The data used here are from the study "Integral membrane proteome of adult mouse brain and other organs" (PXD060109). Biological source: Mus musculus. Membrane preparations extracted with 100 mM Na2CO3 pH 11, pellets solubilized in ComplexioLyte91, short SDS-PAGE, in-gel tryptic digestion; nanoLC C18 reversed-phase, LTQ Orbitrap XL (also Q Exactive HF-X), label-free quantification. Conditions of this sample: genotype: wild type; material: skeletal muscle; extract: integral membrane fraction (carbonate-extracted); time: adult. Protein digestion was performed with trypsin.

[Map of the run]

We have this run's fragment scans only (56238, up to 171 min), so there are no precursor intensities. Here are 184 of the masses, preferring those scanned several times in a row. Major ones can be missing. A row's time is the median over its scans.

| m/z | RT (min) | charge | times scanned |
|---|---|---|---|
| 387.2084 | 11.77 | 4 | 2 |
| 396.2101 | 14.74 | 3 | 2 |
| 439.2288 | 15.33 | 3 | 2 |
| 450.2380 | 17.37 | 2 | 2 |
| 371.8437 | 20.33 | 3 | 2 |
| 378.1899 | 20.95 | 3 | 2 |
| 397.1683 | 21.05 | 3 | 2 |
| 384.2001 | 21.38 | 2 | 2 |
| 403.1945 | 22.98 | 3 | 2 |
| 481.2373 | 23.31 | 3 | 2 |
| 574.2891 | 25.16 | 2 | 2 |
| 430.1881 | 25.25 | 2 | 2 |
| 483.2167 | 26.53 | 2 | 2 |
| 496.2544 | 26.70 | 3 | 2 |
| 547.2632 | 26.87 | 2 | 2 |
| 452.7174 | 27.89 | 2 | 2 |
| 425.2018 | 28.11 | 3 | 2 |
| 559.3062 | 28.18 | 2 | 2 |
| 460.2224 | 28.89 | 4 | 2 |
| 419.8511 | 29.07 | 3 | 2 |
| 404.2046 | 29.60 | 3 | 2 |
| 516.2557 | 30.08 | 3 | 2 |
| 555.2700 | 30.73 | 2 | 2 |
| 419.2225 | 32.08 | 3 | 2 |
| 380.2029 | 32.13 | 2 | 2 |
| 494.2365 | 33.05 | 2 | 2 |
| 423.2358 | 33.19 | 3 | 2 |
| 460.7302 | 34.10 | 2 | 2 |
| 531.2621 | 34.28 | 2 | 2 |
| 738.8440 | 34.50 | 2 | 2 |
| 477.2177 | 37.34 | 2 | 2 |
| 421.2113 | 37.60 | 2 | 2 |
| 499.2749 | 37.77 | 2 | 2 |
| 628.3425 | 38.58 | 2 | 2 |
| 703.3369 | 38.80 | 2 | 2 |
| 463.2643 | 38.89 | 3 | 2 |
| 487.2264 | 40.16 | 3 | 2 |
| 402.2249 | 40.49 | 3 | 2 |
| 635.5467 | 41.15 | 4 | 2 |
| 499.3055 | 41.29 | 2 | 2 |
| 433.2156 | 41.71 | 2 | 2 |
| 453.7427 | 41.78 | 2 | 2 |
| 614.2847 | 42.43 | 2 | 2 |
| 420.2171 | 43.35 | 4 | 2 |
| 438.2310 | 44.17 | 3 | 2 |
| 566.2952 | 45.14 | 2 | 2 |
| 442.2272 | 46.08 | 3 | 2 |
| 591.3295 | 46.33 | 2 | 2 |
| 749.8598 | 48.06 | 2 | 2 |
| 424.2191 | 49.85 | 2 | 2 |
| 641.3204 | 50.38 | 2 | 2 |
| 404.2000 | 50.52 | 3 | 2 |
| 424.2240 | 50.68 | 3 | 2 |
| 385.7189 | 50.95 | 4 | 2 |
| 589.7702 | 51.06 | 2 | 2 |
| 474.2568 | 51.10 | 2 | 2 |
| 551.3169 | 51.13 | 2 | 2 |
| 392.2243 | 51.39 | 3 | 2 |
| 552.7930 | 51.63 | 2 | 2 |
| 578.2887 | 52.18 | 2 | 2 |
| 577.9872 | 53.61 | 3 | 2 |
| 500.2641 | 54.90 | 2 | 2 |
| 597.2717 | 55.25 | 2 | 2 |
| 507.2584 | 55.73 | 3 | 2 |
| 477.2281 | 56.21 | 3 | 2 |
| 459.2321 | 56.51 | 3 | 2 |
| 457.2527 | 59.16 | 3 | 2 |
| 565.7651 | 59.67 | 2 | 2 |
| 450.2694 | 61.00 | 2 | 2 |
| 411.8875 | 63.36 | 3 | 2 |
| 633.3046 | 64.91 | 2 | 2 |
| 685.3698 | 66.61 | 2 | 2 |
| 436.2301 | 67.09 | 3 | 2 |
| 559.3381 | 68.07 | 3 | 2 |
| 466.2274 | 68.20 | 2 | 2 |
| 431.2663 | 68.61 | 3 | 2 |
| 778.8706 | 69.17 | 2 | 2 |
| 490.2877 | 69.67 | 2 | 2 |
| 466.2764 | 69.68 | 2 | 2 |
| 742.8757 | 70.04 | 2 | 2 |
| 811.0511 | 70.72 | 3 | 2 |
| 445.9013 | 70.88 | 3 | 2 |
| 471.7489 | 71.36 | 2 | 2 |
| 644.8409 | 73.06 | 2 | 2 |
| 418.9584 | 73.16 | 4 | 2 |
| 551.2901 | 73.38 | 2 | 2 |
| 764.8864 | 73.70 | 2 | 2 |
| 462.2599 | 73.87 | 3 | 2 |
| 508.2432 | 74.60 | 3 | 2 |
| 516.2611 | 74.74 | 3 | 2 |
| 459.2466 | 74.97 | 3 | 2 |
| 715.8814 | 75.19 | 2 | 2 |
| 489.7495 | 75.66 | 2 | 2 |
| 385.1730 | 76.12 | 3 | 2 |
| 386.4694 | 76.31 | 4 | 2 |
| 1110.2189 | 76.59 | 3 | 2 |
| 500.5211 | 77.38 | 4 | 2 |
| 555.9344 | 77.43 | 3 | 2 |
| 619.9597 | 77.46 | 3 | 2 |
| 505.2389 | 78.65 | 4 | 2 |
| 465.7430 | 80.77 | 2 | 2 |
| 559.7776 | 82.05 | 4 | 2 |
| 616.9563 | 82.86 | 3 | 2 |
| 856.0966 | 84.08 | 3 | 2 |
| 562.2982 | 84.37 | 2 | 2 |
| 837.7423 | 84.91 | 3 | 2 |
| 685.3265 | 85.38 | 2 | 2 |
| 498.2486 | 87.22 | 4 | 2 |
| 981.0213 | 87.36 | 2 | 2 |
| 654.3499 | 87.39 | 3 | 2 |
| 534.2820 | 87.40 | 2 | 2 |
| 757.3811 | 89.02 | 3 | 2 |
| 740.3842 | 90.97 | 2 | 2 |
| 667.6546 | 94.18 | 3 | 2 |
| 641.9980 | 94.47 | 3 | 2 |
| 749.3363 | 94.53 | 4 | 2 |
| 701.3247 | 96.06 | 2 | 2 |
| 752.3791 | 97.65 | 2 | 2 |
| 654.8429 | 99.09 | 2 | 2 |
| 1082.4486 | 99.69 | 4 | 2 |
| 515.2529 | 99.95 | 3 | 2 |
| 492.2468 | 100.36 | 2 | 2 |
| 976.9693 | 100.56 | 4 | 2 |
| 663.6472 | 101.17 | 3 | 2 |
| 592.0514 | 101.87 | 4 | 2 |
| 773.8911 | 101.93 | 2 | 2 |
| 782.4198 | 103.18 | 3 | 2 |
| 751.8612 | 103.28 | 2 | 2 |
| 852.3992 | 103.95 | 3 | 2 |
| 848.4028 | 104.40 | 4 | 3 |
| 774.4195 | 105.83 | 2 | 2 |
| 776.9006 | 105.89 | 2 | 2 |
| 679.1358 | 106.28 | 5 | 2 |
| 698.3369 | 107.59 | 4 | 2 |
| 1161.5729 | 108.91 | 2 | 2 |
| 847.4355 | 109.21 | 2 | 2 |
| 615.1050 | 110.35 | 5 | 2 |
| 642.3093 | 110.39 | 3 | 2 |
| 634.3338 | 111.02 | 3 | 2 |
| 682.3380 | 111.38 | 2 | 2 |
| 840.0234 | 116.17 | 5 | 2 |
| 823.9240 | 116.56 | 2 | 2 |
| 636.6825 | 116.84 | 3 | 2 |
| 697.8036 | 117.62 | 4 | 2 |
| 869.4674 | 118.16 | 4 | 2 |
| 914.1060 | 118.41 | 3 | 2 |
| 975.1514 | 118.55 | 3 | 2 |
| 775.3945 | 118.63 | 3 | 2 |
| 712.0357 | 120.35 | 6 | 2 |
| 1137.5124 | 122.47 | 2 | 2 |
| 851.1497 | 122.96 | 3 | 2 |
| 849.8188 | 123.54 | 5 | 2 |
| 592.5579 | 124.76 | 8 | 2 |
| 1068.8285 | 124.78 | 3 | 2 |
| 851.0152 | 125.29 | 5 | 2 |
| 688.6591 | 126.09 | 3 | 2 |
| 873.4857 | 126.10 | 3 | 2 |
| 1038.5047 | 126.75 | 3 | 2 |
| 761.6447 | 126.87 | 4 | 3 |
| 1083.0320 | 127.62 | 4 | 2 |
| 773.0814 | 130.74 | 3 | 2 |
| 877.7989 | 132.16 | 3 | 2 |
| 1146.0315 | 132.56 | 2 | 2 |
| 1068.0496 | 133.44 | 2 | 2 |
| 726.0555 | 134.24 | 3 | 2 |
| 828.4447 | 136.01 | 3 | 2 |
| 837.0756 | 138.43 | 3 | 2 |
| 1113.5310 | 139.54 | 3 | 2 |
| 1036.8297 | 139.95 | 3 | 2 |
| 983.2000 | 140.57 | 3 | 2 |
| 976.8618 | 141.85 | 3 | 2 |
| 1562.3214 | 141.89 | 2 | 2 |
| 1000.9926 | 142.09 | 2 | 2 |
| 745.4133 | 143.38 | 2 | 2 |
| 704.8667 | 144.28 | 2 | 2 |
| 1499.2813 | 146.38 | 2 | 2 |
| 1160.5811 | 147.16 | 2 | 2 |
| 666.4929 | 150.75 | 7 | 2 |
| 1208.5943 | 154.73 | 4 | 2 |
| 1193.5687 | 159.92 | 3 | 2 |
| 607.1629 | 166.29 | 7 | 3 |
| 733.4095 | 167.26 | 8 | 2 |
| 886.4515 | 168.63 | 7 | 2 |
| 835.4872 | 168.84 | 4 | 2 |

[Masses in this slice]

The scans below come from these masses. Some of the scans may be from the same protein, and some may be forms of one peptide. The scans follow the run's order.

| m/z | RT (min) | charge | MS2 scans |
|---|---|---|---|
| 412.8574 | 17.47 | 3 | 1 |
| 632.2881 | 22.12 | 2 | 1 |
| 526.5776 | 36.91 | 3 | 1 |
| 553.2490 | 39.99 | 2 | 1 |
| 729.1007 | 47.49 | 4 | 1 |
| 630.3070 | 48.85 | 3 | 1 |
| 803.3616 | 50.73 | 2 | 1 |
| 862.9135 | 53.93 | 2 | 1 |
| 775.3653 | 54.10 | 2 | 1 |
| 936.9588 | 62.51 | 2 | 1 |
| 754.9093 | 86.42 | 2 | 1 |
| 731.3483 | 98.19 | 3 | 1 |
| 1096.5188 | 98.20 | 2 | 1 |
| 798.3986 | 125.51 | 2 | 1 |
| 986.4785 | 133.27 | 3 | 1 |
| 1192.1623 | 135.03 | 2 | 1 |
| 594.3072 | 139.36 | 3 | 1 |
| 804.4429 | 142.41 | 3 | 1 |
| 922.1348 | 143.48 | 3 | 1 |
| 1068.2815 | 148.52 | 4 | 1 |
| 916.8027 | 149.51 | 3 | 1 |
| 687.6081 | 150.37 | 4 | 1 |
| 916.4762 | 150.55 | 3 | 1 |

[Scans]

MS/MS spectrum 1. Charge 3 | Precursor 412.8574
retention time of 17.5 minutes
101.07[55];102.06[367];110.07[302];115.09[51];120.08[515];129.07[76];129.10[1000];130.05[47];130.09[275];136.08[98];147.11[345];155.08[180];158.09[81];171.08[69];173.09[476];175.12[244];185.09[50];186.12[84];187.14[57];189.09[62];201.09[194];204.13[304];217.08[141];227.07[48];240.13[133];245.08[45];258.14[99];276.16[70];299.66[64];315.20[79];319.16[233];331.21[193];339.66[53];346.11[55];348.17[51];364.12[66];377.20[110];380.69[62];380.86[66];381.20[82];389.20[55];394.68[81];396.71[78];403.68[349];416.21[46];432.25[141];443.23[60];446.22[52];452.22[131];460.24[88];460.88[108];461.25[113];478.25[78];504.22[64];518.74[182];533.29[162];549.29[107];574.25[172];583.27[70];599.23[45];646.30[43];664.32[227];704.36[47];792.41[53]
Fragment matches:
147.11	y1 +K
276.16	y2 +E
377.20	y3 +T
478.25	y4 +T
549.29	y5 +A
664.32	y6 +D
792.41	y7 +K
396.71	y7^2
518.74	y9^2 +N(deam)E
583.27	y10^2 +E
201.09	b2 +AE
129.10	y1-H2O
130.09	y1-NH3
258.14	y2-H2O
460.24	y4-H2O
646.30	y6-H2O
452.22	y8-H2O^2
574.25	y10-H2O^2
173.09	a2
416.21	int KDAT
102.06	immonium E
ID: AEN(deam)EKDATTEK, good
Source protein: Ryanodine receptor 1 (Ryr1, E9PZQ0)

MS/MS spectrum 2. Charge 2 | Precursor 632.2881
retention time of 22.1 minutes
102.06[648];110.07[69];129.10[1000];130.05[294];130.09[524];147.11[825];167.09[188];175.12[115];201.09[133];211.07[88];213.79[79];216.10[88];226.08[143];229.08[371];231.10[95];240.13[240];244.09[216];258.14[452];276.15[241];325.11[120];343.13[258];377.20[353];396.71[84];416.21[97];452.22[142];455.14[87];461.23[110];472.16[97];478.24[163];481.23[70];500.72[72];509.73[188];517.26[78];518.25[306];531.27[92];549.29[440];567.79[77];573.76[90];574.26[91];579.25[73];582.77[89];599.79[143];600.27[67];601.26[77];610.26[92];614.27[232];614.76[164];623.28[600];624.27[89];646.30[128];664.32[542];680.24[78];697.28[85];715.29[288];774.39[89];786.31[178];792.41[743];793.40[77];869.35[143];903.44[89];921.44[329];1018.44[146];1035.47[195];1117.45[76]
Against scan 1, the neutral mass is about 27.01 Da heavier. Recurring here: that scan's y1, y2, y3, y4, y5, y6, y7 and y7^2.
Fragment matches:
147.11	y1 +K
276.15	y2 +E
377.20	y3 +T
478.24	y4 +T
549.29	y5 +A
664.32	y6 +D
792.41	y7 +K
396.71	y7^2
921.44	y8 +E
461.23	y8^2
1035.47	y9 +N
518.25	y9^2
582.77	y10^2 +E
229.08	b2 +(fo)-AE
343.13	b3 +N
472.16	b4 +E
600.27	b5 +K
715.29	b6 +D
1117.45	b10
129.10	y1-H2O
130.09	y1-NH3
258.14	y2-H2O
531.27	y5-H2O
646.30	y6-H2O
774.39	y7-H2O
903.44	y8-H2O
452.22	y8-H2O^2
509.73	y9-NH3^2
573.76	y10-H2O^2
574.26	y10-NH3^2
211.07	b2-H2O
325.11	b3-H2O
455.14	b4-NH3
697.28	b6-H2O
869.35	b8-H2O
201.09	a2
623.28	prec-H2O^2
216.10	int EN-CO
226.08	int EN-H2O
231.10	int TE
244.09	int EN
102.06	immonium E
ID: (fo)-AENEKDATTEK, good
Source protein: Ryanodine receptor 1 (Ryr1, E9PZQ0)

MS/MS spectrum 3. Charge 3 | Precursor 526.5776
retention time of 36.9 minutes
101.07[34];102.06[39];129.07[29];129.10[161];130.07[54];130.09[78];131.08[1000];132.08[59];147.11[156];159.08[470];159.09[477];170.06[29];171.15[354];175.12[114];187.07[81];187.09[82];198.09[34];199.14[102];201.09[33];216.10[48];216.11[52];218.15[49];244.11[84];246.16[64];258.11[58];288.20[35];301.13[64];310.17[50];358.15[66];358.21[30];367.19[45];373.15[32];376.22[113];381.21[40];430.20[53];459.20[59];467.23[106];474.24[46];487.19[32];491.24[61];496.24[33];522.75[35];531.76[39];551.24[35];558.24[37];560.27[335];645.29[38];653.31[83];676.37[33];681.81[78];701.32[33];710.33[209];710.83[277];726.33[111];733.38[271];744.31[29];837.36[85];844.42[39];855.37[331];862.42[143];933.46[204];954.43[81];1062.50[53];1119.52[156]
Fragment matches:
147.11	y1 +K
218.15	y2 +A
376.22	y4 +GT
491.24	y5 +D
310.17	y6^2 +K
733.38	y8 +GG
367.19	y8^2
862.42	y9 +E
933.46	y10 +A
467.23	y10^2
1062.50	y11 +E
531.76	y11^2
1119.52	y12 +G
560.27	y12^2
653.31	y13^2 +W
681.81	y14^2 +G
710.33	y15^2 +G
159.08	b2 +SA
216.10	b3 +G
459.20	b5 +GW
129.10	y1-H2O
130.09	y1-NH3
358.21	y4-H2O
844.42	y9-H2O
522.75	y11-H2O^2
701.32	y15-H2O^2
198.09	b3-H2O
131.08	a2
101.07	int AG-CO
129.07	int AG
187.07	int GE
201.09	int EA
216.11	int GW-CO
244.11	int GW
258.11	int GEA
301.13	int GGW
358.15	int GGWG
373.15	int WGE
102.06	immonium E
159.09	immonium W
710.83	y15^2 isotope
ID: SAGGWGEAEGGKDGTAK, firm
Source protein: Ryanodine receptor 1 (Ryr1, E9PZQ0)
Apparently also in the isolation window: VVETEDAYK, charge 2, m/z 527.26; its peaks: b2 199.14, y3 381.21, y4 496.24, y6 726.33, y7 855.37, y8 954.43

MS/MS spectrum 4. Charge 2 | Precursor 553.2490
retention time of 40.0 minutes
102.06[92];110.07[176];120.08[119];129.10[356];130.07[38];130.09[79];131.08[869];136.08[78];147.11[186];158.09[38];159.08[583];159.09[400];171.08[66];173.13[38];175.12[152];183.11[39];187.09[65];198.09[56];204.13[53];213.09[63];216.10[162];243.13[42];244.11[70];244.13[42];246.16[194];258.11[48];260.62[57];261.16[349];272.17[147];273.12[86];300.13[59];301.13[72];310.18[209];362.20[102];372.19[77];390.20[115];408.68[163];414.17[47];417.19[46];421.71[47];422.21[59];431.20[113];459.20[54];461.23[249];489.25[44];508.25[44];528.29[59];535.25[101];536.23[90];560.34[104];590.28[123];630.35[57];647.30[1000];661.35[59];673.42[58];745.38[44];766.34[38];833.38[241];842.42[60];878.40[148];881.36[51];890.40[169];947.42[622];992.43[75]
Relative to scan 3, the neutral mass is about 472.23 Da lighter. Recurring here: that scan's b2, b3, b5 and y1. Shifted by that mass: scan 3's y8 to 261.16 (y3 here), y9 to 390.20 (y4 here), y10 to 461.23 (y5 here), y11 to 590.28 (y6 here), y12 to 647.30 (y7 here).
Fragment matches:
147.11	y1 +K
204.13	y2 +G
261.16	y3 +G
390.20	y4 +E
461.23	y5 +A
590.28	y6 +E
647.30	y7 +G
833.38	y8 +W
417.19	y8^2
890.40	y9 +G
947.42	y10 +G
159.08	b2 +SA
216.10	b3 +G
273.12	b4 +G
459.20	b5 +W
129.10	y1-H2O
130.09	y1-NH3
244.13	y3-NH3
372.19	y4-H2O
408.68	y8-NH3^2
198.09	b3-H2O
131.08	a2
431.20	a5
244.11	int GW
258.11	int GEA
301.13	int GGW
102.06	immonium E
159.09	immonium W
ID: SAGGWGEAEGGK, firm
Source protein: Ryanodine receptor 1 (Ryr1, E9PZQ0)

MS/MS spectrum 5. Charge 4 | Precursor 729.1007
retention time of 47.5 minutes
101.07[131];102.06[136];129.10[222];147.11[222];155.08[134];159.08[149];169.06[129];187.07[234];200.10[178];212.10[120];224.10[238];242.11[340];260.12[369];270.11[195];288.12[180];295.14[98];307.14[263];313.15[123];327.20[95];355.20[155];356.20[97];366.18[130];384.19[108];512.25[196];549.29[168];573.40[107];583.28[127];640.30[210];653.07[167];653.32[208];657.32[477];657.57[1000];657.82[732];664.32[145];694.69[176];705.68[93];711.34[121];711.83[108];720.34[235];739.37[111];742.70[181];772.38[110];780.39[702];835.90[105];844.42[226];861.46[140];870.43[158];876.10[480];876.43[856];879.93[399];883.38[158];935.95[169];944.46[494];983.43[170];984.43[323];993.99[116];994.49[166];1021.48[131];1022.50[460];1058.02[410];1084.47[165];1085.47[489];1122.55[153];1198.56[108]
Against scan 2, this peptide measures about 1649.81 Da heavier. Recurring here: scan 2's y1, y5 and y6.
Fragment matches:
147.11	y1 +K
549.29	y5
664.32	y6 +D
780.39	y14^2
844.42	y15^2 +Q
879.93	y16^2 +A
944.46	y17^2 +E
993.99	y18^2 +V
1022.50	y19^2 +G
1058.02	y20^2 +A
705.68	y20^3
657.32	y26^4
187.07	b2 +EG
288.12	b3 +T
129.10	y1-H2O
835.90	y15-NH3^2
935.95	y17-NH3^2
169.06	b2-H2O
270.11	b3-H2O
102.06	a1
159.08	a2
260.12	a3
212.10	int PGG
313.15	int GTPG
384.19	int PGGTA
512.25	int PGGTAQ
101.07	immonium Q
657.57	y26^4 isotope
657.82	y26^4 2nd isotope
994.49	y18^2 isotope
ID: EGTPGGTAQAGVEAQPARAENEKDATTEK, good
Source protein: Ryanodine receptor 1 (Ryr1, E9PZQ0)

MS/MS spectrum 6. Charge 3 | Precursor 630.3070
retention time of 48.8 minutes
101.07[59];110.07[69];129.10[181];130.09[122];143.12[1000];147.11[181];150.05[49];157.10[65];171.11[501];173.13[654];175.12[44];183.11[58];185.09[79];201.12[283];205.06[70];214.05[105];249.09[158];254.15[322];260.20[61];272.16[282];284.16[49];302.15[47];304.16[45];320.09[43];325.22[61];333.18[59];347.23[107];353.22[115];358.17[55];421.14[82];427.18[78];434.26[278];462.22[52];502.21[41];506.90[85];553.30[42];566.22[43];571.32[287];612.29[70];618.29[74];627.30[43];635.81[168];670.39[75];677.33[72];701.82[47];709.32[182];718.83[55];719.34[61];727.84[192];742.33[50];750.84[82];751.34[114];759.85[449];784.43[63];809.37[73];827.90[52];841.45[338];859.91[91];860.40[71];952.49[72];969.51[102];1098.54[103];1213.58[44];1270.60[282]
Fragment matches:
147.11	y1 +K
260.20	y2 +L
347.23	y3 +S
434.26	y4 +S
571.32	y5 +H
670.39	y6 +V
784.43	y7 +N
841.45	y8 +G
969.51	y9 +Q
1098.54	y10 +E
1213.58	y11 +D
1270.60	y12 +G
635.81	y12^2
709.32	y13^2 +M(ox)
759.85	y14^2 +T
809.37	y15^2 +V
859.91	y16^2 +T
171.11	b2 +AV
272.16	b3 +T
129.10	y1-H2O
130.09	y1-NH3
553.30	y5-H2O
952.49	y9-NH3
627.30	y12-NH3^2
677.33	y13-CH4SO^2
727.84	y14-CH4SO^2
750.84	y14-H2O^2
751.34	y14-NH3^2
827.90	y16-CH4SO^2
254.15	b3-H2O
353.22	b4-H2O
143.12	a2
173.13	int VT-CO
183.11	int VT-H2O
201.12	int VT
205.06	int M(ox)G
249.09	int TM(ox)
320.09	int M(ox)GD
421.14	int TM(ox)GD
101.07	immonium Q
110.07	immonium H
ID: AVTVTM(ox)GDEQGNVHSSLK, firm
Source protein: Ryanodine receptor 1 (Ryr1, E9PZQ0)

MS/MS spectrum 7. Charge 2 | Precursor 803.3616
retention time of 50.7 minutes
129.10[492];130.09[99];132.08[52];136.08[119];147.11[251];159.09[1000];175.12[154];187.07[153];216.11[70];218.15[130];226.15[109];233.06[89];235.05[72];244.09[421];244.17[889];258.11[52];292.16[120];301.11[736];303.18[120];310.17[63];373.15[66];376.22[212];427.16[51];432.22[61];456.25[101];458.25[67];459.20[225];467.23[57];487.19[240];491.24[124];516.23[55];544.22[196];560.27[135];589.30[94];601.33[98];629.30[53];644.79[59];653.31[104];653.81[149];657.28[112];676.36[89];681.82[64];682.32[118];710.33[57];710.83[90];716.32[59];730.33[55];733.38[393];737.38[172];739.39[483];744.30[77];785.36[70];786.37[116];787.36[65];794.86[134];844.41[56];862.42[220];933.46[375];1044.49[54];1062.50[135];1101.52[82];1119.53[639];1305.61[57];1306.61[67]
Relative to scan 3, the neutral mass is about 28.00 Da heavier. Recurring here: scan 3's y10, y10^2, y11, y12, y12^2, y13^2, y14^2 and y15^2. Shifted by that mass: scan 3's b2 to 187.07, b3 to 244.09, b5 to 487.19.
Fragment matches:
147.11	y1 +K
218.15	y2 +A
376.22	y4 +GT
491.24	y5 +D
676.36	y7 +GK
733.38	y8 +G
862.42	y9 +E
933.46	y10 +A
467.23	y10^2
1062.50	y11 +E
1119.53	y12 +G
560.27	y12^2
1305.61	y13 +W
653.31	y13^2
681.82	y14^2 +G
710.33	y15^2 +G
187.07	b2 +(fo)-SA
244.09	b3 +G
301.11	b4 +G
487.19	b5 +W
544.22	b6 +G
129.10	y1-H2O
130.09	y1-NH3
601.33	y6-H2O
844.41	y9-H2O
1044.49	y11-H2O
1101.52	y12-H2O
644.79	y13-NH3^2
459.20	a5
258.11	int GEA
373.15	int WGE
159.09	immonium W
653.81	y13^2 isotope
710.83	y15^2 isotope
1306.61	y13 isotope
ID: (fo)-SAGGWGEAEGGKDGTAK, good
Source protein: Ryanodine receptor 1 (Ryr1, E9PZQ0)

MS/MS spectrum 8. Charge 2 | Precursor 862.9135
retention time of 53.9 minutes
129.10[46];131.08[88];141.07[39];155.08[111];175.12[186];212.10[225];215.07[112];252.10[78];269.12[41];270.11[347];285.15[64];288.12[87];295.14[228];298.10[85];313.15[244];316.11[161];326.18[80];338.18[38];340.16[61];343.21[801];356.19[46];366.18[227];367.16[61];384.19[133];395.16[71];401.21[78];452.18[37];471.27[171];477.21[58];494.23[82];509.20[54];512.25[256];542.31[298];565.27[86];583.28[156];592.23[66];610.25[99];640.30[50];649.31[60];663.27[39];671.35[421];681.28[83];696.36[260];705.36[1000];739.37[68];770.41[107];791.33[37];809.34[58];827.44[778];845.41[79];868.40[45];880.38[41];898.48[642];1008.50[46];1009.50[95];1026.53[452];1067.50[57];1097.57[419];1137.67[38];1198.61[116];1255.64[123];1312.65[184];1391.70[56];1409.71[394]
Fragment matches:
175.12	y1 +R
343.21	y3 +PA
471.27	y4 +Q
542.31	y5 +A
671.35	y6 +E
770.41	y7 +V
827.44	y8 +G
898.48	y9 +A
1026.53	y10 +Q
1097.57	y11 +A
1198.61	y12 +T
1255.64	y13 +G
1312.65	y14 +G
1409.71	y15 +P
705.36	y15^2
215.07	b2 +(fo)-EG
316.11	b3 +T
326.18	y3-NH3
1009.50	y10-NH3
1391.70	y15-H2O
696.36	y15-H2O^2
298.10	b3-H2O
395.16	b4-H2O
452.18	b5-H2O
509.20	b6-H2O
610.25	b7-H2O
681.28	b8-H2O
809.34	b9-H2O
880.38	b10-H2O
288.12	a3
155.08	int PG
212.10	int PGG
313.15	int GTPG
356.19	int QAGV
384.19	int PGGTA
512.25	int PGGTAQ
ID: (fo)-EGTPGGTAQAGVEAQPAR, fair
Source protein: Ryanodine receptor 1 (Ryr1, E9PZQ0), if the peptide is right

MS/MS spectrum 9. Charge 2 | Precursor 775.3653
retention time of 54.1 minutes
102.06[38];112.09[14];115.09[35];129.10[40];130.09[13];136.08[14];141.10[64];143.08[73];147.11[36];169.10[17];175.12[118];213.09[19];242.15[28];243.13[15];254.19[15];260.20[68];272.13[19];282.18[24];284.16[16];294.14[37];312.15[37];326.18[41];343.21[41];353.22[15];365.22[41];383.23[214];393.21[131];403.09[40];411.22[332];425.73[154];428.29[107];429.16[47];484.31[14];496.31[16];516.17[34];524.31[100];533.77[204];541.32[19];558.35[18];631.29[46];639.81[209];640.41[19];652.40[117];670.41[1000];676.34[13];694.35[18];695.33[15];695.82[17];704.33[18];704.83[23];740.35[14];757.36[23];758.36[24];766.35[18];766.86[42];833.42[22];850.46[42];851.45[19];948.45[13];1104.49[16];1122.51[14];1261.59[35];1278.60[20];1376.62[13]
Fragment matches:
175.12	y1 +R
558.35	y4 +NLR
850.46	y6 +YE
425.73	y6^2
533.77	y8^2 +TD
1278.60	y10 +PD
639.81	y10^2
704.33	y11^2 +E
143.08	b2 +AA
272.13	b3 +E
541.32	y4-NH3
833.42	y6-NH3
948.45	y7-NH3
1261.59	y10-NH3
631.29	y10-NH3^2
695.33	y11-H2O^2
695.82	y11-NH3^2
115.09	a2
766.35	prec-H2O^2
429.16	int PDTD
102.06	immonium E
112.09	immonium R-NH3
136.08	immonium Y
704.83	y11^2 isotope
ID: AAEPDTDYENLRR, firm
Source protein: Ryanodine receptor 1 (Ryr1, E9PZQ0)

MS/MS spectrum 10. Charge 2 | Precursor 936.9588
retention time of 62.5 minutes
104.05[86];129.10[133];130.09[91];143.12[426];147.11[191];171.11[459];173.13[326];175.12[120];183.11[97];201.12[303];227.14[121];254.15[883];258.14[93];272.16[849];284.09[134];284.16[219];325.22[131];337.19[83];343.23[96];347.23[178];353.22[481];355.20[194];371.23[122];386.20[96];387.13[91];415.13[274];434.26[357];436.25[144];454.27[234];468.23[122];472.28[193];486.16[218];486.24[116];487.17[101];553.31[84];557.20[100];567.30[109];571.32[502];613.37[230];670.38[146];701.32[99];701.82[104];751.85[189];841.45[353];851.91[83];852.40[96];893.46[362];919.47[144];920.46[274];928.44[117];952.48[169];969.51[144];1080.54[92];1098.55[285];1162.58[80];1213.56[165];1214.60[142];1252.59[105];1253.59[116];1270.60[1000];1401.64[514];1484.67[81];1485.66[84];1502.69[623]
Compared with scan 6, the neutral mass is about 16.00 Da lighter. Shared peaks include scan 6's y3, y4, y5, y6, y8, y9, y10 and y12. Shifted by that mass, divided by the ion's charge: scan 6's y13^2 to 701.32, y14^2 to 751.85, y16^2 to 851.91.
Fragment matches:
147.11	y1 +K
347.23	y3 +SL
434.26	y4 +S
571.32	y5 +H
670.38	y6 +V
841.45	y8 +GN
969.51	y9 +Q
1098.55	y10 +E
1270.60	y12 +GD
1401.64	y13 +M
701.32	y13^2
1502.69	y14 +T
751.85	y14^2
851.91	y16^2 +TV
171.11	b2 +AV
272.16	b3 +T
371.23	b4 +V
472.28	b5 +T
129.10	y1-H2O
130.09	y1-NH3
553.31	y5-H2O
952.48	y9-NH3
1080.54	y10-H2O
1252.59	y12-H2O
1484.67	y14-H2O
1485.66	y14-NH3
254.15	b3-H2O
353.22	b4-H2O
454.27	b5-H2O
143.12	a2
343.23	a4
928.44	prec-NH3^2
173.13	int VT-CO
183.11	int VT-H2O
201.12	int VT
104.05	immonium M
701.82	y13^2 isotope
1253.59	y12-H2O isotope
ID: AVTVTMGDEQGNVHSSLK, firm
Source protein: Ryanodine receptor 1 (Ryr1, E9PZQ0)

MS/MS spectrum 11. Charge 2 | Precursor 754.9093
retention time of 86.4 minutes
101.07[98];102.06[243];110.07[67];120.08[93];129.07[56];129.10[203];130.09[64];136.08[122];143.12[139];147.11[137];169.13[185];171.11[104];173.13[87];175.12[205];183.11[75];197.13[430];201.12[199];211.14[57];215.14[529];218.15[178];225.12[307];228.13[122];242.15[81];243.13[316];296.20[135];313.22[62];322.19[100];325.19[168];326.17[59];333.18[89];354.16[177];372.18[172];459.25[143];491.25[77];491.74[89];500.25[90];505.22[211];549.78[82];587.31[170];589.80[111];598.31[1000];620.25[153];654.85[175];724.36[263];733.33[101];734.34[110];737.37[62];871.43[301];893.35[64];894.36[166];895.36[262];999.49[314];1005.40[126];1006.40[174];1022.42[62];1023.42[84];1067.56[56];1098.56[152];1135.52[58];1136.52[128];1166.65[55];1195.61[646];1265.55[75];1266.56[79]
Fragment matches:
175.12	y1 +R
322.19	y2 +F
459.25	y3 +H
587.31	y4 +Q
724.36	y5 +H
871.43	y6 +F
999.49	y7 +Q
500.25	y7^2
1098.56	y8 +V
549.78	y8^2
1195.61	y9 +P
598.31	y9^2
654.85	y10^2 +L
201.12	b2 +LS
491.74	y7-NH3^2
589.80	y9-NH3^2
183.11	b2-H2O
296.20	b3-H2O
173.13	a2
169.13	int PV-CO
197.13	int PV
211.14	int LP
228.13	int VQ
325.19	int PVQ
737.37	int PVQFHQ
101.07	immonium Q
110.07	immonium H
120.08	immonium F
ID: LSLPVQFHQHFR, firm
Source protein: Ryanodine receptor 1 (Ryr1, E9PZQ0)
Apparently also in the isolation window: ELELQC(cam)LDGDDAK, charge 2, m/z 753.34; its peaks: y1 147.11, y2 218.15, b2 243.13, y3 333.18, b3 372.18, y5 505.22, y6 620.25, y7 733.33

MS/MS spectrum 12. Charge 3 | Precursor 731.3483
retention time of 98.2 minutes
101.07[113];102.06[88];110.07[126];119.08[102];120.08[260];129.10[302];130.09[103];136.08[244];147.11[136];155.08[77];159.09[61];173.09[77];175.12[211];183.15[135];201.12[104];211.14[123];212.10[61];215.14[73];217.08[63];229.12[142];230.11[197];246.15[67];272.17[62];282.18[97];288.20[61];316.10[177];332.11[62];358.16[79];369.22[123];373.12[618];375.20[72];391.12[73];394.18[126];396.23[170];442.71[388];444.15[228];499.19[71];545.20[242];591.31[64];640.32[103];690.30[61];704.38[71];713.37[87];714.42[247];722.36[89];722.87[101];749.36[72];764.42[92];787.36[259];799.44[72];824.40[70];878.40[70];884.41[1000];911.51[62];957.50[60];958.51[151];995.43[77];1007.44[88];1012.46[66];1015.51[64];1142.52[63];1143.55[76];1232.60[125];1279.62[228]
Fragment matches:
175.12	y1 +R
246.15	y2 +A
375.20	y3 +E
690.30	y6 +AED
787.36	y7 +P
394.18	y7^2
884.41	y8 +P
442.71	y8^2
1012.46	y9 +Q
1279.62	y12 +PGL
640.32	y12^2
824.40	y16^2
316.10	b3 +C(pyrocam)TA
373.12	b4 +G
444.15	b5 +A
545.20	b6 +T
995.43	y9-NH3
155.08	int PG
173.09	int TA
183.15	int PL-CO
211.14	int PL
212.10	int TAG-H2O
230.11	int TAG
282.18	int PLA
396.23	int PGLQ
101.07	immonium Q
102.06	immonium E
ID: C(pyrocam)TAGATPLASPGLQPPAEDEAR, fair
Source protein: Ryanodine receptor 1 (Ryr1, E9PZQ0), if the peptide is right

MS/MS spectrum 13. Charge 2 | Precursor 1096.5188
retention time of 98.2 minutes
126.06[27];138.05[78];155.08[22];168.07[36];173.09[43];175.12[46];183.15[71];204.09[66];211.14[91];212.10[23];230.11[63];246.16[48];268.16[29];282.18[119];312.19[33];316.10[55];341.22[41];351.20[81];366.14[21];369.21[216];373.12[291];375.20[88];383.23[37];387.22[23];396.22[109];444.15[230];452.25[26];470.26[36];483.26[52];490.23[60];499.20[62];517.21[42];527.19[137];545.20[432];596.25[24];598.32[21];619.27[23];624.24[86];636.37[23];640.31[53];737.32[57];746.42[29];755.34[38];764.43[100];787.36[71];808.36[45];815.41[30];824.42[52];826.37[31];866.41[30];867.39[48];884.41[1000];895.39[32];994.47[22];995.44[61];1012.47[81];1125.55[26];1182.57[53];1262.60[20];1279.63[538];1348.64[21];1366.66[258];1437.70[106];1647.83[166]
Fragment matches:
175.12	y1 +R
246.16	y2 +A
375.20	y3 +E
490.23	y4 +D
619.27	y5 +E
787.36	y7 +PA
884.41	y8 +P
1012.47	y9 +Q
1125.55	y10 +L
1182.57	y11 +G
1279.63	y12 +P
640.31	y12^2
1366.66	y13 +S
1437.70	y14 +A
1647.83	y16 +PL
824.42	y16^2
316.10	b3 +C(pyrocam)TA
373.12	b4 +G
444.15	b5 +A
545.20	b6 +T
755.34	b8 +PL
826.37	b9 +A
867.39	y8-NH3
995.44	y9-NH3
1262.60	y12-NH3
1348.64	y13-H2O
815.41	y16-H2O^2
527.19	b6-H2O
624.24	b7-H2O
737.32	b8-H2O
808.36	b9-H2O
895.39	b10-H2O
517.21	a6
155.08	int PG
173.09	int TA
183.15	int PL-CO
211.14	int PL
212.10	int TAG-H2O
230.11	int TAG
268.16	int PGL
282.18	int PLA
312.19	int TPL
369.21	int PLAS
383.23	int ATPL
396.22	int PGLQ
ID: C(pyrocam)TAGATPLASPGLQPPAEDEAR, fair
Source protein: Ryanodine receptor 1 (Ryr1, E9PZQ0), if the peptide is right

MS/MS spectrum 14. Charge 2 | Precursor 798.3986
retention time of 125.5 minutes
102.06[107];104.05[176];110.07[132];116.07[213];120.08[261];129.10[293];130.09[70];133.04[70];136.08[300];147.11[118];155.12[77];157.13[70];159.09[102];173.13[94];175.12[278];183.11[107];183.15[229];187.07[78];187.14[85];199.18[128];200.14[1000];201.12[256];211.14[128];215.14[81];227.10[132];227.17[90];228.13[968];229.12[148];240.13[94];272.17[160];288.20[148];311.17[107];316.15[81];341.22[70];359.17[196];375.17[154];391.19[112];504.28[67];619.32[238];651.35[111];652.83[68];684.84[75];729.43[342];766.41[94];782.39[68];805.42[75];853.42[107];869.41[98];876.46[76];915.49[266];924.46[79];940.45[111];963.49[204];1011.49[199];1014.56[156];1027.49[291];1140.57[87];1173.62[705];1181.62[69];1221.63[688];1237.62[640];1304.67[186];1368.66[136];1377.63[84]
Fragment matches:
175.12	y1 +R
391.19	y3 +SE
504.28	y4 +L
651.35	y5 +F
869.41	y7 +AM(ox)
940.45	y8 +A
1027.49	y9 +S
1140.57	y10 +L
1237.62	y11 +P
619.32	y11^2
1368.66	y12 +M
684.84	y12^2
228.13	b2 +NI
359.17	b3 +M
805.42	y7-CH4SO
876.46	y8-CH4SO
963.49	y9-CH4SO
1173.62	y11-CH4SO
1304.67	y12-CH4SO
652.83	y12-CH4SO^2
200.14	a2
766.41	prec-CH4SO^2
102.06	immonium E
104.05	immonium M
120.08	immonium F
ID: NIMPLSAAM(ox)FLSER, firm
Source protein: Ryanodine receptor 1 (Ryr1, E9PZQ0)

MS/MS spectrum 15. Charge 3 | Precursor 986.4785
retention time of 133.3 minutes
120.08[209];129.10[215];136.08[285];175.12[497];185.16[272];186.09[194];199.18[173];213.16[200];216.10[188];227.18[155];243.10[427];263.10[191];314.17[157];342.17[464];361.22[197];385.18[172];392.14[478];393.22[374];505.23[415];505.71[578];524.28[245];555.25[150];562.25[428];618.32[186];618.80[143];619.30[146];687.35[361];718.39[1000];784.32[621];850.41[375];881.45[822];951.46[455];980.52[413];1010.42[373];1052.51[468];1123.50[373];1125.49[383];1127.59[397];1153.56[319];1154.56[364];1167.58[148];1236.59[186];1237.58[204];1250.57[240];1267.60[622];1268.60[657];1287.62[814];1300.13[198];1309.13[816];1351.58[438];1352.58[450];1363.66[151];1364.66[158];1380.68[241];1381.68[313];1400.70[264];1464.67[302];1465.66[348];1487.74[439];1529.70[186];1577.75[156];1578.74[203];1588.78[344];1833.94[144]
Fragment matches:
175.12	y1 +R
361.22	y3 +SV
524.28	y4 +Y
687.35	y5 +Y
850.41	y6 +Y
951.46	y7 +T
1052.51	y8 +T
1153.56	y9 +T
1267.60	y10 +N
1380.68	y11 +L
243.10	b2 +(fo)-DV
342.17	b3 +V
1125.49	b10
1351.58	b12 +PE
1464.67	b13 +I
1577.75	b14 +I
1250.57	y10-NH3
1363.66	y11-NH3
1300.13	y22-NH3^2
314.17	a3
136.08	immonium Y
1154.56	y9 isotope
1268.60	y10 isotope
1352.58	b12 isotope
1364.66	y11-NH3 isotope
1381.68	y11 isotope
ID: (fo)-DVVPADNRDDPEIILNTTTYYYSVR, good
Source protein: Ryanodine receptor 1 (Ryr1, E9PZQ0)

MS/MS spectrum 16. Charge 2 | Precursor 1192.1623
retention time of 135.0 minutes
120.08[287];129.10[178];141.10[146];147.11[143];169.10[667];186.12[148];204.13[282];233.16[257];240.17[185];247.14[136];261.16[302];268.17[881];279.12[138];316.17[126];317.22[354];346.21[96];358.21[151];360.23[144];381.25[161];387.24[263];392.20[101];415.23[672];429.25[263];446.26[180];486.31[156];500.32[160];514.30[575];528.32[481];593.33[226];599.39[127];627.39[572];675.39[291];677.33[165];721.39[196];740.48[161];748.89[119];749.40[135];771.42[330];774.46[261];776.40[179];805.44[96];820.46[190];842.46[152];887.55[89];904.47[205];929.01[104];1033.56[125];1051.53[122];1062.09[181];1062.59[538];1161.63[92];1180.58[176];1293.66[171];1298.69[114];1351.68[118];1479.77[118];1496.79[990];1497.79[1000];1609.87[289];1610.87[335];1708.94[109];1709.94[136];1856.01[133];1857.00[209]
Fragment matches:
147.11	y1 +K
204.13	y2 +G
317.22	y3 +L
446.26	y4 +E
593.33	y5 +F
721.39	y6 +Q
820.46	y7 +V
1033.56	y9 +NV
1161.63	y10 +Q
1298.69	y11 +H
1496.79	y13 +PT
748.89	y13^2
1609.87	y14 +L
805.44	y14^2
1708.94	y15 +V
1856.01	y16 +F
1062.09	y19^2 +PAV
261.16	b2 +LF
358.21	b3 +P
429.25	b4 +A
528.32	b5 +V
675.39	b6 +F
774.46	b7 +V
129.10	y1-H2O
186.12	y2-H2O
1479.77	y13-NH3
233.16	a2
500.32	a5
268.17	int PAV
316.17	int FPA
346.21	int VFV
360.23	int FVL
415.23	int FPAV
514.30	int PAVFV
627.39	int PAVFVL
677.33	int PTHQNV
120.08	immonium F
749.40	y13^2 isotope
1497.79	y13 isotope
1610.87	y14 isotope
1709.94	y15 isotope
ID: LFPAVFVLPTHQNVVQFELGK, firm
Source protein: Ryanodine receptor 1 (Ryr1, E9PZQ0)

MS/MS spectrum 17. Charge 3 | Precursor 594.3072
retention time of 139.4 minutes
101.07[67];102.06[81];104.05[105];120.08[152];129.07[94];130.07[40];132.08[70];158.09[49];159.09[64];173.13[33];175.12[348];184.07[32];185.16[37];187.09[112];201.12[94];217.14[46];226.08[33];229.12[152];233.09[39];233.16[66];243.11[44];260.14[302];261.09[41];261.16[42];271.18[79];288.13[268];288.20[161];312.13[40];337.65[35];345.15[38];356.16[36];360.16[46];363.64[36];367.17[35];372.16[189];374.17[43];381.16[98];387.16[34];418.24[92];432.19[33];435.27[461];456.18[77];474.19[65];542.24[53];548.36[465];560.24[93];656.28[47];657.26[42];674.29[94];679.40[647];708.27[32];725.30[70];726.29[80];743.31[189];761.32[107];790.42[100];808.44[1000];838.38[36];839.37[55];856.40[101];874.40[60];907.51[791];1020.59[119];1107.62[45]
Fragment matches:
175.12	y1 +R
288.20	y2 +L
435.27	y3 +F
548.36	y4 +L
679.40	y5 +M
808.44	y6 +E
907.51	y7 +V
1020.59	y8 +L
1107.62	y9 +S
288.13	b2 +TW
345.15	b3 +G
432.19	b4 +S
560.24	b5 +Q
674.29	b6 +N
761.32	b7 +S
874.40	b8 +L
158.09	y1-NH3
271.18	y2-NH3
418.24	y3-NH3
790.42	y6-H2O
542.24	b5-H2O
656.28	b6-H2O
657.26	b6-NH3
743.31	b7-H2O
856.40	b8-H2O
260.14	a2
173.13	int SL-CO
201.12	int SL
229.12	int VE
233.09	int EM-CO
233.16	int LF-CO
243.11	int QN
261.09	int EM
261.16	int LF
356.16	int EML-H2O
360.16	int VEM
374.17	int EML
387.16	int GSQN
101.07	immonium Q
102.06	immonium E
104.05	immonium M
120.08	immonium F
159.09	immonium W
ID: TWGSQNSLVEMLFLR, firm
Source protein: Ryanodine receptor 1 (Ryr1, E9PZQ0)

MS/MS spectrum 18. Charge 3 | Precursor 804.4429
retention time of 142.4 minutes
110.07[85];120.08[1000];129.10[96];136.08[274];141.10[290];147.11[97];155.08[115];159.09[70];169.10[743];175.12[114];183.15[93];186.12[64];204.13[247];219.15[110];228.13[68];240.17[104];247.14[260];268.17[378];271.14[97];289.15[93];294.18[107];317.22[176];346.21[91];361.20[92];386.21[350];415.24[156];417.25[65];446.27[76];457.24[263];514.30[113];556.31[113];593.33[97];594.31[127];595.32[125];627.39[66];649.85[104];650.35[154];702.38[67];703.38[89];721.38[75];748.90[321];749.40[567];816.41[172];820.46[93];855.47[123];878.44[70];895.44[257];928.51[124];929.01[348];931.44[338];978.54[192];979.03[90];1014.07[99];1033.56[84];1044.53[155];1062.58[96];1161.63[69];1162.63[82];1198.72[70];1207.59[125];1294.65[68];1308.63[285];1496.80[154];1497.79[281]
Compared with scan 16, this peptide measures about 28.00 Da heavier. The peaks in common include scan 16's y4, y5, y6, y7, y9, y10, y13 and y13^2. Shifted by that mass: scan 16's b2 to 289.15, b3 to 386.21, b4 to 457.24, b5 to 556.31, b6 to 703.38.
Fragment matches:
147.11	y1 +K
204.13	y2 +G
317.22	y3 +L
446.27	y4 +E
593.33	y5 +F
721.38	y6 +Q
361.20	y6^2
820.46	y7 +V
1033.56	y9 +NV
1161.63	y10 +Q
649.85	y11^2 +H
1496.80	y13 +PT
748.90	y13^2
928.51	y16^2 +FVL
289.15	b2 +(fo)-LF
386.21	b3 +P
457.24	b4 +A
556.31	b5 +V
703.38	b6 +F
129.10	y1-H2O
186.12	y2-H2O
271.14	b2-H2O
268.17	int PAV
346.21	int VFV
415.24	int FPAV
417.25	int AVFV
514.30	int PAVFV
627.39	int PAVFVL
110.07	immonium H
120.08	immonium F
650.35	y11^2 isotope
749.40	y13^2 isotope
1162.63	y10 isotope
ID: (fo)-LFPAVFVLPTHQNVVQFELGK, good
Source protein: Ryanodine receptor 1 (Ryr1, E9PZQ0)

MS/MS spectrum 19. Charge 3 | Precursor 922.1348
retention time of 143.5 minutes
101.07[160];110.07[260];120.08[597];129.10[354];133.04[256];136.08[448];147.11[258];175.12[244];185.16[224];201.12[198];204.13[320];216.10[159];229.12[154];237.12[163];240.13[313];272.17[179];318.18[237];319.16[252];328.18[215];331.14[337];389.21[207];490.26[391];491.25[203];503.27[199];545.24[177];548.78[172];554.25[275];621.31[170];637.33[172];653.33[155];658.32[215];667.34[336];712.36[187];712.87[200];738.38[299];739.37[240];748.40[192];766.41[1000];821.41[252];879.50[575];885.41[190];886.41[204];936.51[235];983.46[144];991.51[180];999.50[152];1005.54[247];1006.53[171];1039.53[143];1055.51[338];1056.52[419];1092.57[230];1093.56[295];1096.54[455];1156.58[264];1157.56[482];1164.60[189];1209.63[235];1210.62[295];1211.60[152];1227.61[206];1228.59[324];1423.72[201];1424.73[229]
Fragment matches: none made
ID: no peptide assigned

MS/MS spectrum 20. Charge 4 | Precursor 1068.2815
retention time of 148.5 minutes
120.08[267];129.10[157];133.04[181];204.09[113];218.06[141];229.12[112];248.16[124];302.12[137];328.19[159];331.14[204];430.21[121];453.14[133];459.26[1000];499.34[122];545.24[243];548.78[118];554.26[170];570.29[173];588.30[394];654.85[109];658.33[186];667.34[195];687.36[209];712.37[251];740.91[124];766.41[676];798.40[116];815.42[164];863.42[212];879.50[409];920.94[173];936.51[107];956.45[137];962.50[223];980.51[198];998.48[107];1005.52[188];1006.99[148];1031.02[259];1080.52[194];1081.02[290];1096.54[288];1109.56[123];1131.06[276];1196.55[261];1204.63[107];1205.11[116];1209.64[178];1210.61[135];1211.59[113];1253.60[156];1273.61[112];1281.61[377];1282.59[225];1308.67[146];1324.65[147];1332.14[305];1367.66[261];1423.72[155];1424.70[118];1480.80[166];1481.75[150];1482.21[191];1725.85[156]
Fragment matches:
248.16	y2 +TK
459.26	y4 +PN
588.30	y5 +E
687.36	y6 +V
815.42	y7 +Q
962.50	y8 +F
1109.56	y9 +F
1210.61	y10 +T
1324.65	y11 +N
1725.85	y15
863.42	y15^2
920.94	y16^2 +N(deam)
956.45	y17^2 +A
1006.99	y18^2 +T
1080.52	y19^2 +F
1196.55	y21^2 +MT
1281.61	y23^2 +GL
1332.14	y24^2 +T
1367.66	y25^2 +A
554.26	b5
667.34	b6 +L
766.41	b7 +V
879.50	b8 +I
936.51	b9 +G
1096.54	b10 +C(cam)
548.78	b10^2
1209.64	b11 +L
654.85	b12^2 +V
1423.72	b13 +D
712.37	b13^2
1005.52	b19^2
129.10	y1-H2O
570.29	y5-H2O
798.40	y7-NH3
998.48	y18-NH3^2
218.06	int GC(cam)
229.12	int DL
328.19	int DLV
331.14	int IGC(cam)
430.21	int VIGC(cam)
120.08	immonium F
133.04	immonium C(cam)
1081.02	y19^2 isotope
ID: ISHTDLVIGC(cam)LVDLATGLMTFTAN(deam)GKESNTFFQVEPNTK, firm
Source protein: Ryanodine receptor 1 (Ryr1, E9PZQ0)

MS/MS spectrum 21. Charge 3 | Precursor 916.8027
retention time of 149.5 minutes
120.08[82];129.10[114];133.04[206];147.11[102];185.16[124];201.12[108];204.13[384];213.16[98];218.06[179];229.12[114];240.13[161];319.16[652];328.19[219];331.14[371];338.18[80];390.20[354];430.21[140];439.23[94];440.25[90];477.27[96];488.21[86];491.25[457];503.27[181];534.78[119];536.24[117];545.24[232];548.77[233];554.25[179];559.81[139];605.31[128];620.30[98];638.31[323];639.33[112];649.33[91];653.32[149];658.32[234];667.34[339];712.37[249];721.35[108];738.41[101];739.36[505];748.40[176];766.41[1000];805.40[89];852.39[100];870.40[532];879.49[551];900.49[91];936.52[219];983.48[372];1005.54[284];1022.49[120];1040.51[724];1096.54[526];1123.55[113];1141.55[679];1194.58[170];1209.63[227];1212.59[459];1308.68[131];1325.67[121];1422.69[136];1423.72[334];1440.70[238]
Relative to scan 20, this peptide measures about 1521.71 Da lighter. Shared peaks include that scan's b7, b8, b9, b10, b10^2, b11, b13 and b13^2. Shifted by that mass: that scan's y15 to 204.13 (y2 here).
Fragment matches:
147.11	y1 +K
204.13	y2 +G
319.16	y3 +N(deam)
390.20	y4 +A
491.25	y5 +T
638.31	y6 +F
739.36	y7 +T
870.40	y8 +M
983.48	y9 +L
1040.51	y10 +G
1141.55	y11 +T
1212.59	y12 +A
1325.67	y13 +L
1440.70	y14 +D
201.12	b2 +IS
338.18	b3 +H
439.23	b4 +T
554.25	b5 +D
667.34	b6 +L
766.41	b7 +V
879.49	b8 +I
440.25	b8^2
936.52	b9 +G
1096.54	b10 +C(cam)
548.77	b10^2
1209.63	b11 +L
605.31	b11^2
1308.68	b12 +V
1423.72	b13 +D
712.37	b13^2
129.10	y1-H2O
620.30	y6-H2O
721.35	y7-H2O
852.39	y8-H2O
1022.49	y10-H2O
1123.55	y11-H2O
1194.58	y12-H2O
1422.69	y14-H2O
536.24	b5-H2O
649.33	b6-H2O
748.40	b7-H2O
738.41	a7
185.16	int LV-CO
213.16	int LV
218.06	int GC(cam)
229.12	int DL
328.19	int DLV
331.14	int IGC(cam)
430.21	int VIGC(cam)
488.21	int C(cam)LVD
120.08	immonium F
133.04	immonium C(cam)
ID: ISHTDLVIGC(cam)LVDLATGLMTFTAN(deam)GK, firm
Source protein: Ryanodine receptor 1 (Ryr1, E9PZQ0)

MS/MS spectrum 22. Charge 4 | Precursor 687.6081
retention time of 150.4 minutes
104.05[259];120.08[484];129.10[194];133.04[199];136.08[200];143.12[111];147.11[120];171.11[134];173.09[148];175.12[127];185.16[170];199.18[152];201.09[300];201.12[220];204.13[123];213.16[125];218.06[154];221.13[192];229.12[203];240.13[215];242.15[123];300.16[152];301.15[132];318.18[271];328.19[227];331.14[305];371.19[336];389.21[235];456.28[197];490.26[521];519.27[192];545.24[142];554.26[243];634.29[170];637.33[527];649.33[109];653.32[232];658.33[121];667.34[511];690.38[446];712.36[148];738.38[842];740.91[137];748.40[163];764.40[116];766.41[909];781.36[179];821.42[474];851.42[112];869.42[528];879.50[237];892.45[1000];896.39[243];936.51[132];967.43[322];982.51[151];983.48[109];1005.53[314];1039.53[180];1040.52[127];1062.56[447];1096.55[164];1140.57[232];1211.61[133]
Against scan 21, the neutral mass is about 0.98 Da lighter. Recurring here: scan 21's b6, b7, b8, b9, b10, b13^2, y1 and y2. Shifted by that mass: that scan's y3 to 318.18, y4 to 389.21, y5 to 490.26, y6 to 637.33, y7 to 738.38.
Fragment matches:
147.11	y1 +K
204.13	y2 +G
318.18	y3 +N
389.21	y4 +A
490.26	y5 +T
637.33	y6 +F
738.38	y7 +T
869.42	y8 +M
982.51	y9 +L
1039.53	y10 +G
1140.57	y11 +T
1211.61	y12 +A
201.12	b2 +IS
554.26	b5 +HTD
667.34	b6 +L
766.41	b7 +V
879.50	b8 +I
936.51	b9 +G
1096.55	b10 +C(cam)
712.36	b13^2 +LVD
1005.53	b19^2
129.10	y1-H2O
301.15	y3-NH3
649.33	b6-H2O
748.40	b7-H2O
143.12	int IG-CO
171.11	int IG
173.09	int AT
185.16	int LV-CO
213.16	int LV
218.06	int GC(cam)
229.12	int DL
300.16	int DLA
328.19	int DLV
331.14	int IGC(cam)
104.05	immonium M
120.08	immonium F
133.04	immonium C(cam)
ID: ISHTDLVIGC(cam)LVDLATGLMTFTANGK, firm
Source protein: Ryanodine receptor 1 (Ryr1, E9PZQ0)
Apparently also in the isolation window: AEIGIAMGSGTAVAK, charge 2, m/z 688.37; its peaks: b2 201.09, b4 371.19, y8 690.38, y9 821.42, y10 892.45, y12 1062.56

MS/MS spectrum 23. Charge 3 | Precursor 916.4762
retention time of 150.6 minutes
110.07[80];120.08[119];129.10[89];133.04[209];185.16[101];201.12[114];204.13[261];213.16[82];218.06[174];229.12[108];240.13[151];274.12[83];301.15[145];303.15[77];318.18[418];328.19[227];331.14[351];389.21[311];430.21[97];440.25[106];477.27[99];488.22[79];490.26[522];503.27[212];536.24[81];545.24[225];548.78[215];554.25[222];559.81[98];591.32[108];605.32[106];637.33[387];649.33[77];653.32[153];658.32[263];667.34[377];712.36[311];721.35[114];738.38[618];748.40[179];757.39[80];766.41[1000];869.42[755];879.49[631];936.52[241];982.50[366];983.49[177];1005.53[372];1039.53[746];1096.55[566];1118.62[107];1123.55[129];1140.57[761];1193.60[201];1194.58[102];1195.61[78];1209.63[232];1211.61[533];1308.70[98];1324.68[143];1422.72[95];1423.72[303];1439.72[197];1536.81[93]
The same neutral mass as scan 22, at another charge and at about the same time. The peaks in common include that scan's y5, y6, y7, y8, y9, y10, y11 and y12.
Fragment matches:
204.13	y2 +GK
318.18	y3 +N
389.21	y4 +A
490.26	y5 +T
637.33	y6 +F
738.38	y7 +T
869.42	y8 +M
982.50	y9 +L
1039.53	y10 +G
1140.57	y11 +T
1211.61	y12 +A
1439.72	y14 +DL
201.12	b2 +IS
554.25	b5 +HTD
667.34	b6 +L
766.41	b7 +V
879.49	b8 +I
440.25	b8^2
936.52	b9 +G
1096.55	b10 +C(cam)
548.78	b10^2
1209.63	b11 +L
605.32	b11^2
1308.70	b12 +V
1423.72	b13 +D
712.36	b13^2
1536.81	b14 +L
129.10	y1-H2O
301.15	y3-NH3
721.35	y7-NH3
1123.55	y11-NH3
1193.60	y12-H2O
1194.58	y12-NH3
536.24	b5-H2O
649.33	b6-H2O
748.40	b7-H2O
185.16	int LV-CO
213.16	int LV
218.06	int GC(cam)
229.12	int DL
274.12	int C(cam)L
328.19	int DLV
331.14	int IGC(cam)
430.21	int VIGC(cam)
488.22	int C(cam)LVD
110.07	immonium H
120.08	immonium F
133.04	immonium C(cam)
ID: ISHTDLVIGC(cam)LVDLATGLMTFTANGK, firm
Source protein: Ryanodine receptor 1 (Ryr1, E9PZQ0)

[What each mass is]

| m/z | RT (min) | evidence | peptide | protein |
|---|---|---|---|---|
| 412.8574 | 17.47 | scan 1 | AEN(deam)EKDATTEK | Ryr1 |
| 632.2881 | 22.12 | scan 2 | (fo)-AENEKDATTEK | Ryr1 |
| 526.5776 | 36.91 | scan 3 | SAGGWGEAEGGKDGTAK | Ryr1 |
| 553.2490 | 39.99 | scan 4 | SAGGWGEAEGGK | Ryr1 |
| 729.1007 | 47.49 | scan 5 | EGTPGGTAQAGVEAQPARAENEKDATTEK | Ryr1 |
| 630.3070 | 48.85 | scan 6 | AVTVTM(ox)GDEQGNVHSSLK | Ryr1 |
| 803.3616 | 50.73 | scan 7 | (fo)-SAGGWGEAEGGKDGTAK | Ryr1 |
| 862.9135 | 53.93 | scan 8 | (fo)-EGTPGGTAQAGVEAQPAR (uncertain) | Ryr1, if the peptide is right |
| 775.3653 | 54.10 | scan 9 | AAEPDTDYENLRR | Ryr1 |
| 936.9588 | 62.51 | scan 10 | AVTVTMGDEQGNVHSSLK | Ryr1 |
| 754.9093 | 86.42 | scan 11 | LSLPVQFHQHFR | Ryr1 |
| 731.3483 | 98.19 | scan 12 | C(pyrocam)TAGATPLASPGLQPPAEDEAR (uncertain) | Ryr1, if the peptide is right |
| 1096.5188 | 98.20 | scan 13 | C(pyrocam)TAGATPLASPGLQPPAEDEAR (uncertain) | Ryr1, if the peptide is right |
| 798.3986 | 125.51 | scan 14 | NIMPLSAAM(ox)FLSER | Ryr1 |
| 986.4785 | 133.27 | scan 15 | (fo)-DVVPADNRDDPEIILNTTTYYYSVR | Ryr1 |
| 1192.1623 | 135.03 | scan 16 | LFPAVFVLPTHQNVVQFELGK | Ryr1 |
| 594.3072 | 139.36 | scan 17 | TWGSQNSLVEMLFLR | Ryr1 |
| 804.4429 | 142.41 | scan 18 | (fo)-LFPAVFVLPTHQNVVQFELGK | Ryr1 |
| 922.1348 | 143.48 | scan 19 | unlabelled | - |
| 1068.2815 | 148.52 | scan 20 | ISHTDLVIGC(cam)LVDLATGLMTFTAN(deam)GKESNTFFQVEPNTK | Ryr1 |
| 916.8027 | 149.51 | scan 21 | ISHTDLVIGC(cam)LVDLATGLMTFTAN(deam)GK | Ryr1 |
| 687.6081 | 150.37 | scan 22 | ISHTDLVIGC(cam)LVDLATGLMTFTANGK | Ryr1 |
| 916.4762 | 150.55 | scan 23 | ISHTDLVIGC(cam)LVDLATGLMTFTANGK | Ryr1 |

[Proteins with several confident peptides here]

- Scans 1, 2, 3, 4, 5, 6, 7, 9, 10, 11, 14, 15, 16, 17, 18, 20, 21, 22 and 23: 13 peptides of Ryanodine receptor 1 (Ryr1, E9PZQ0). These scans cover residues 1277-1303, 1326-1384, 1415-1439, 1472-1489, 1510-1569 and 1572-1585 of its 5035 residues. Scans 8, 12 and 13 may belong here too.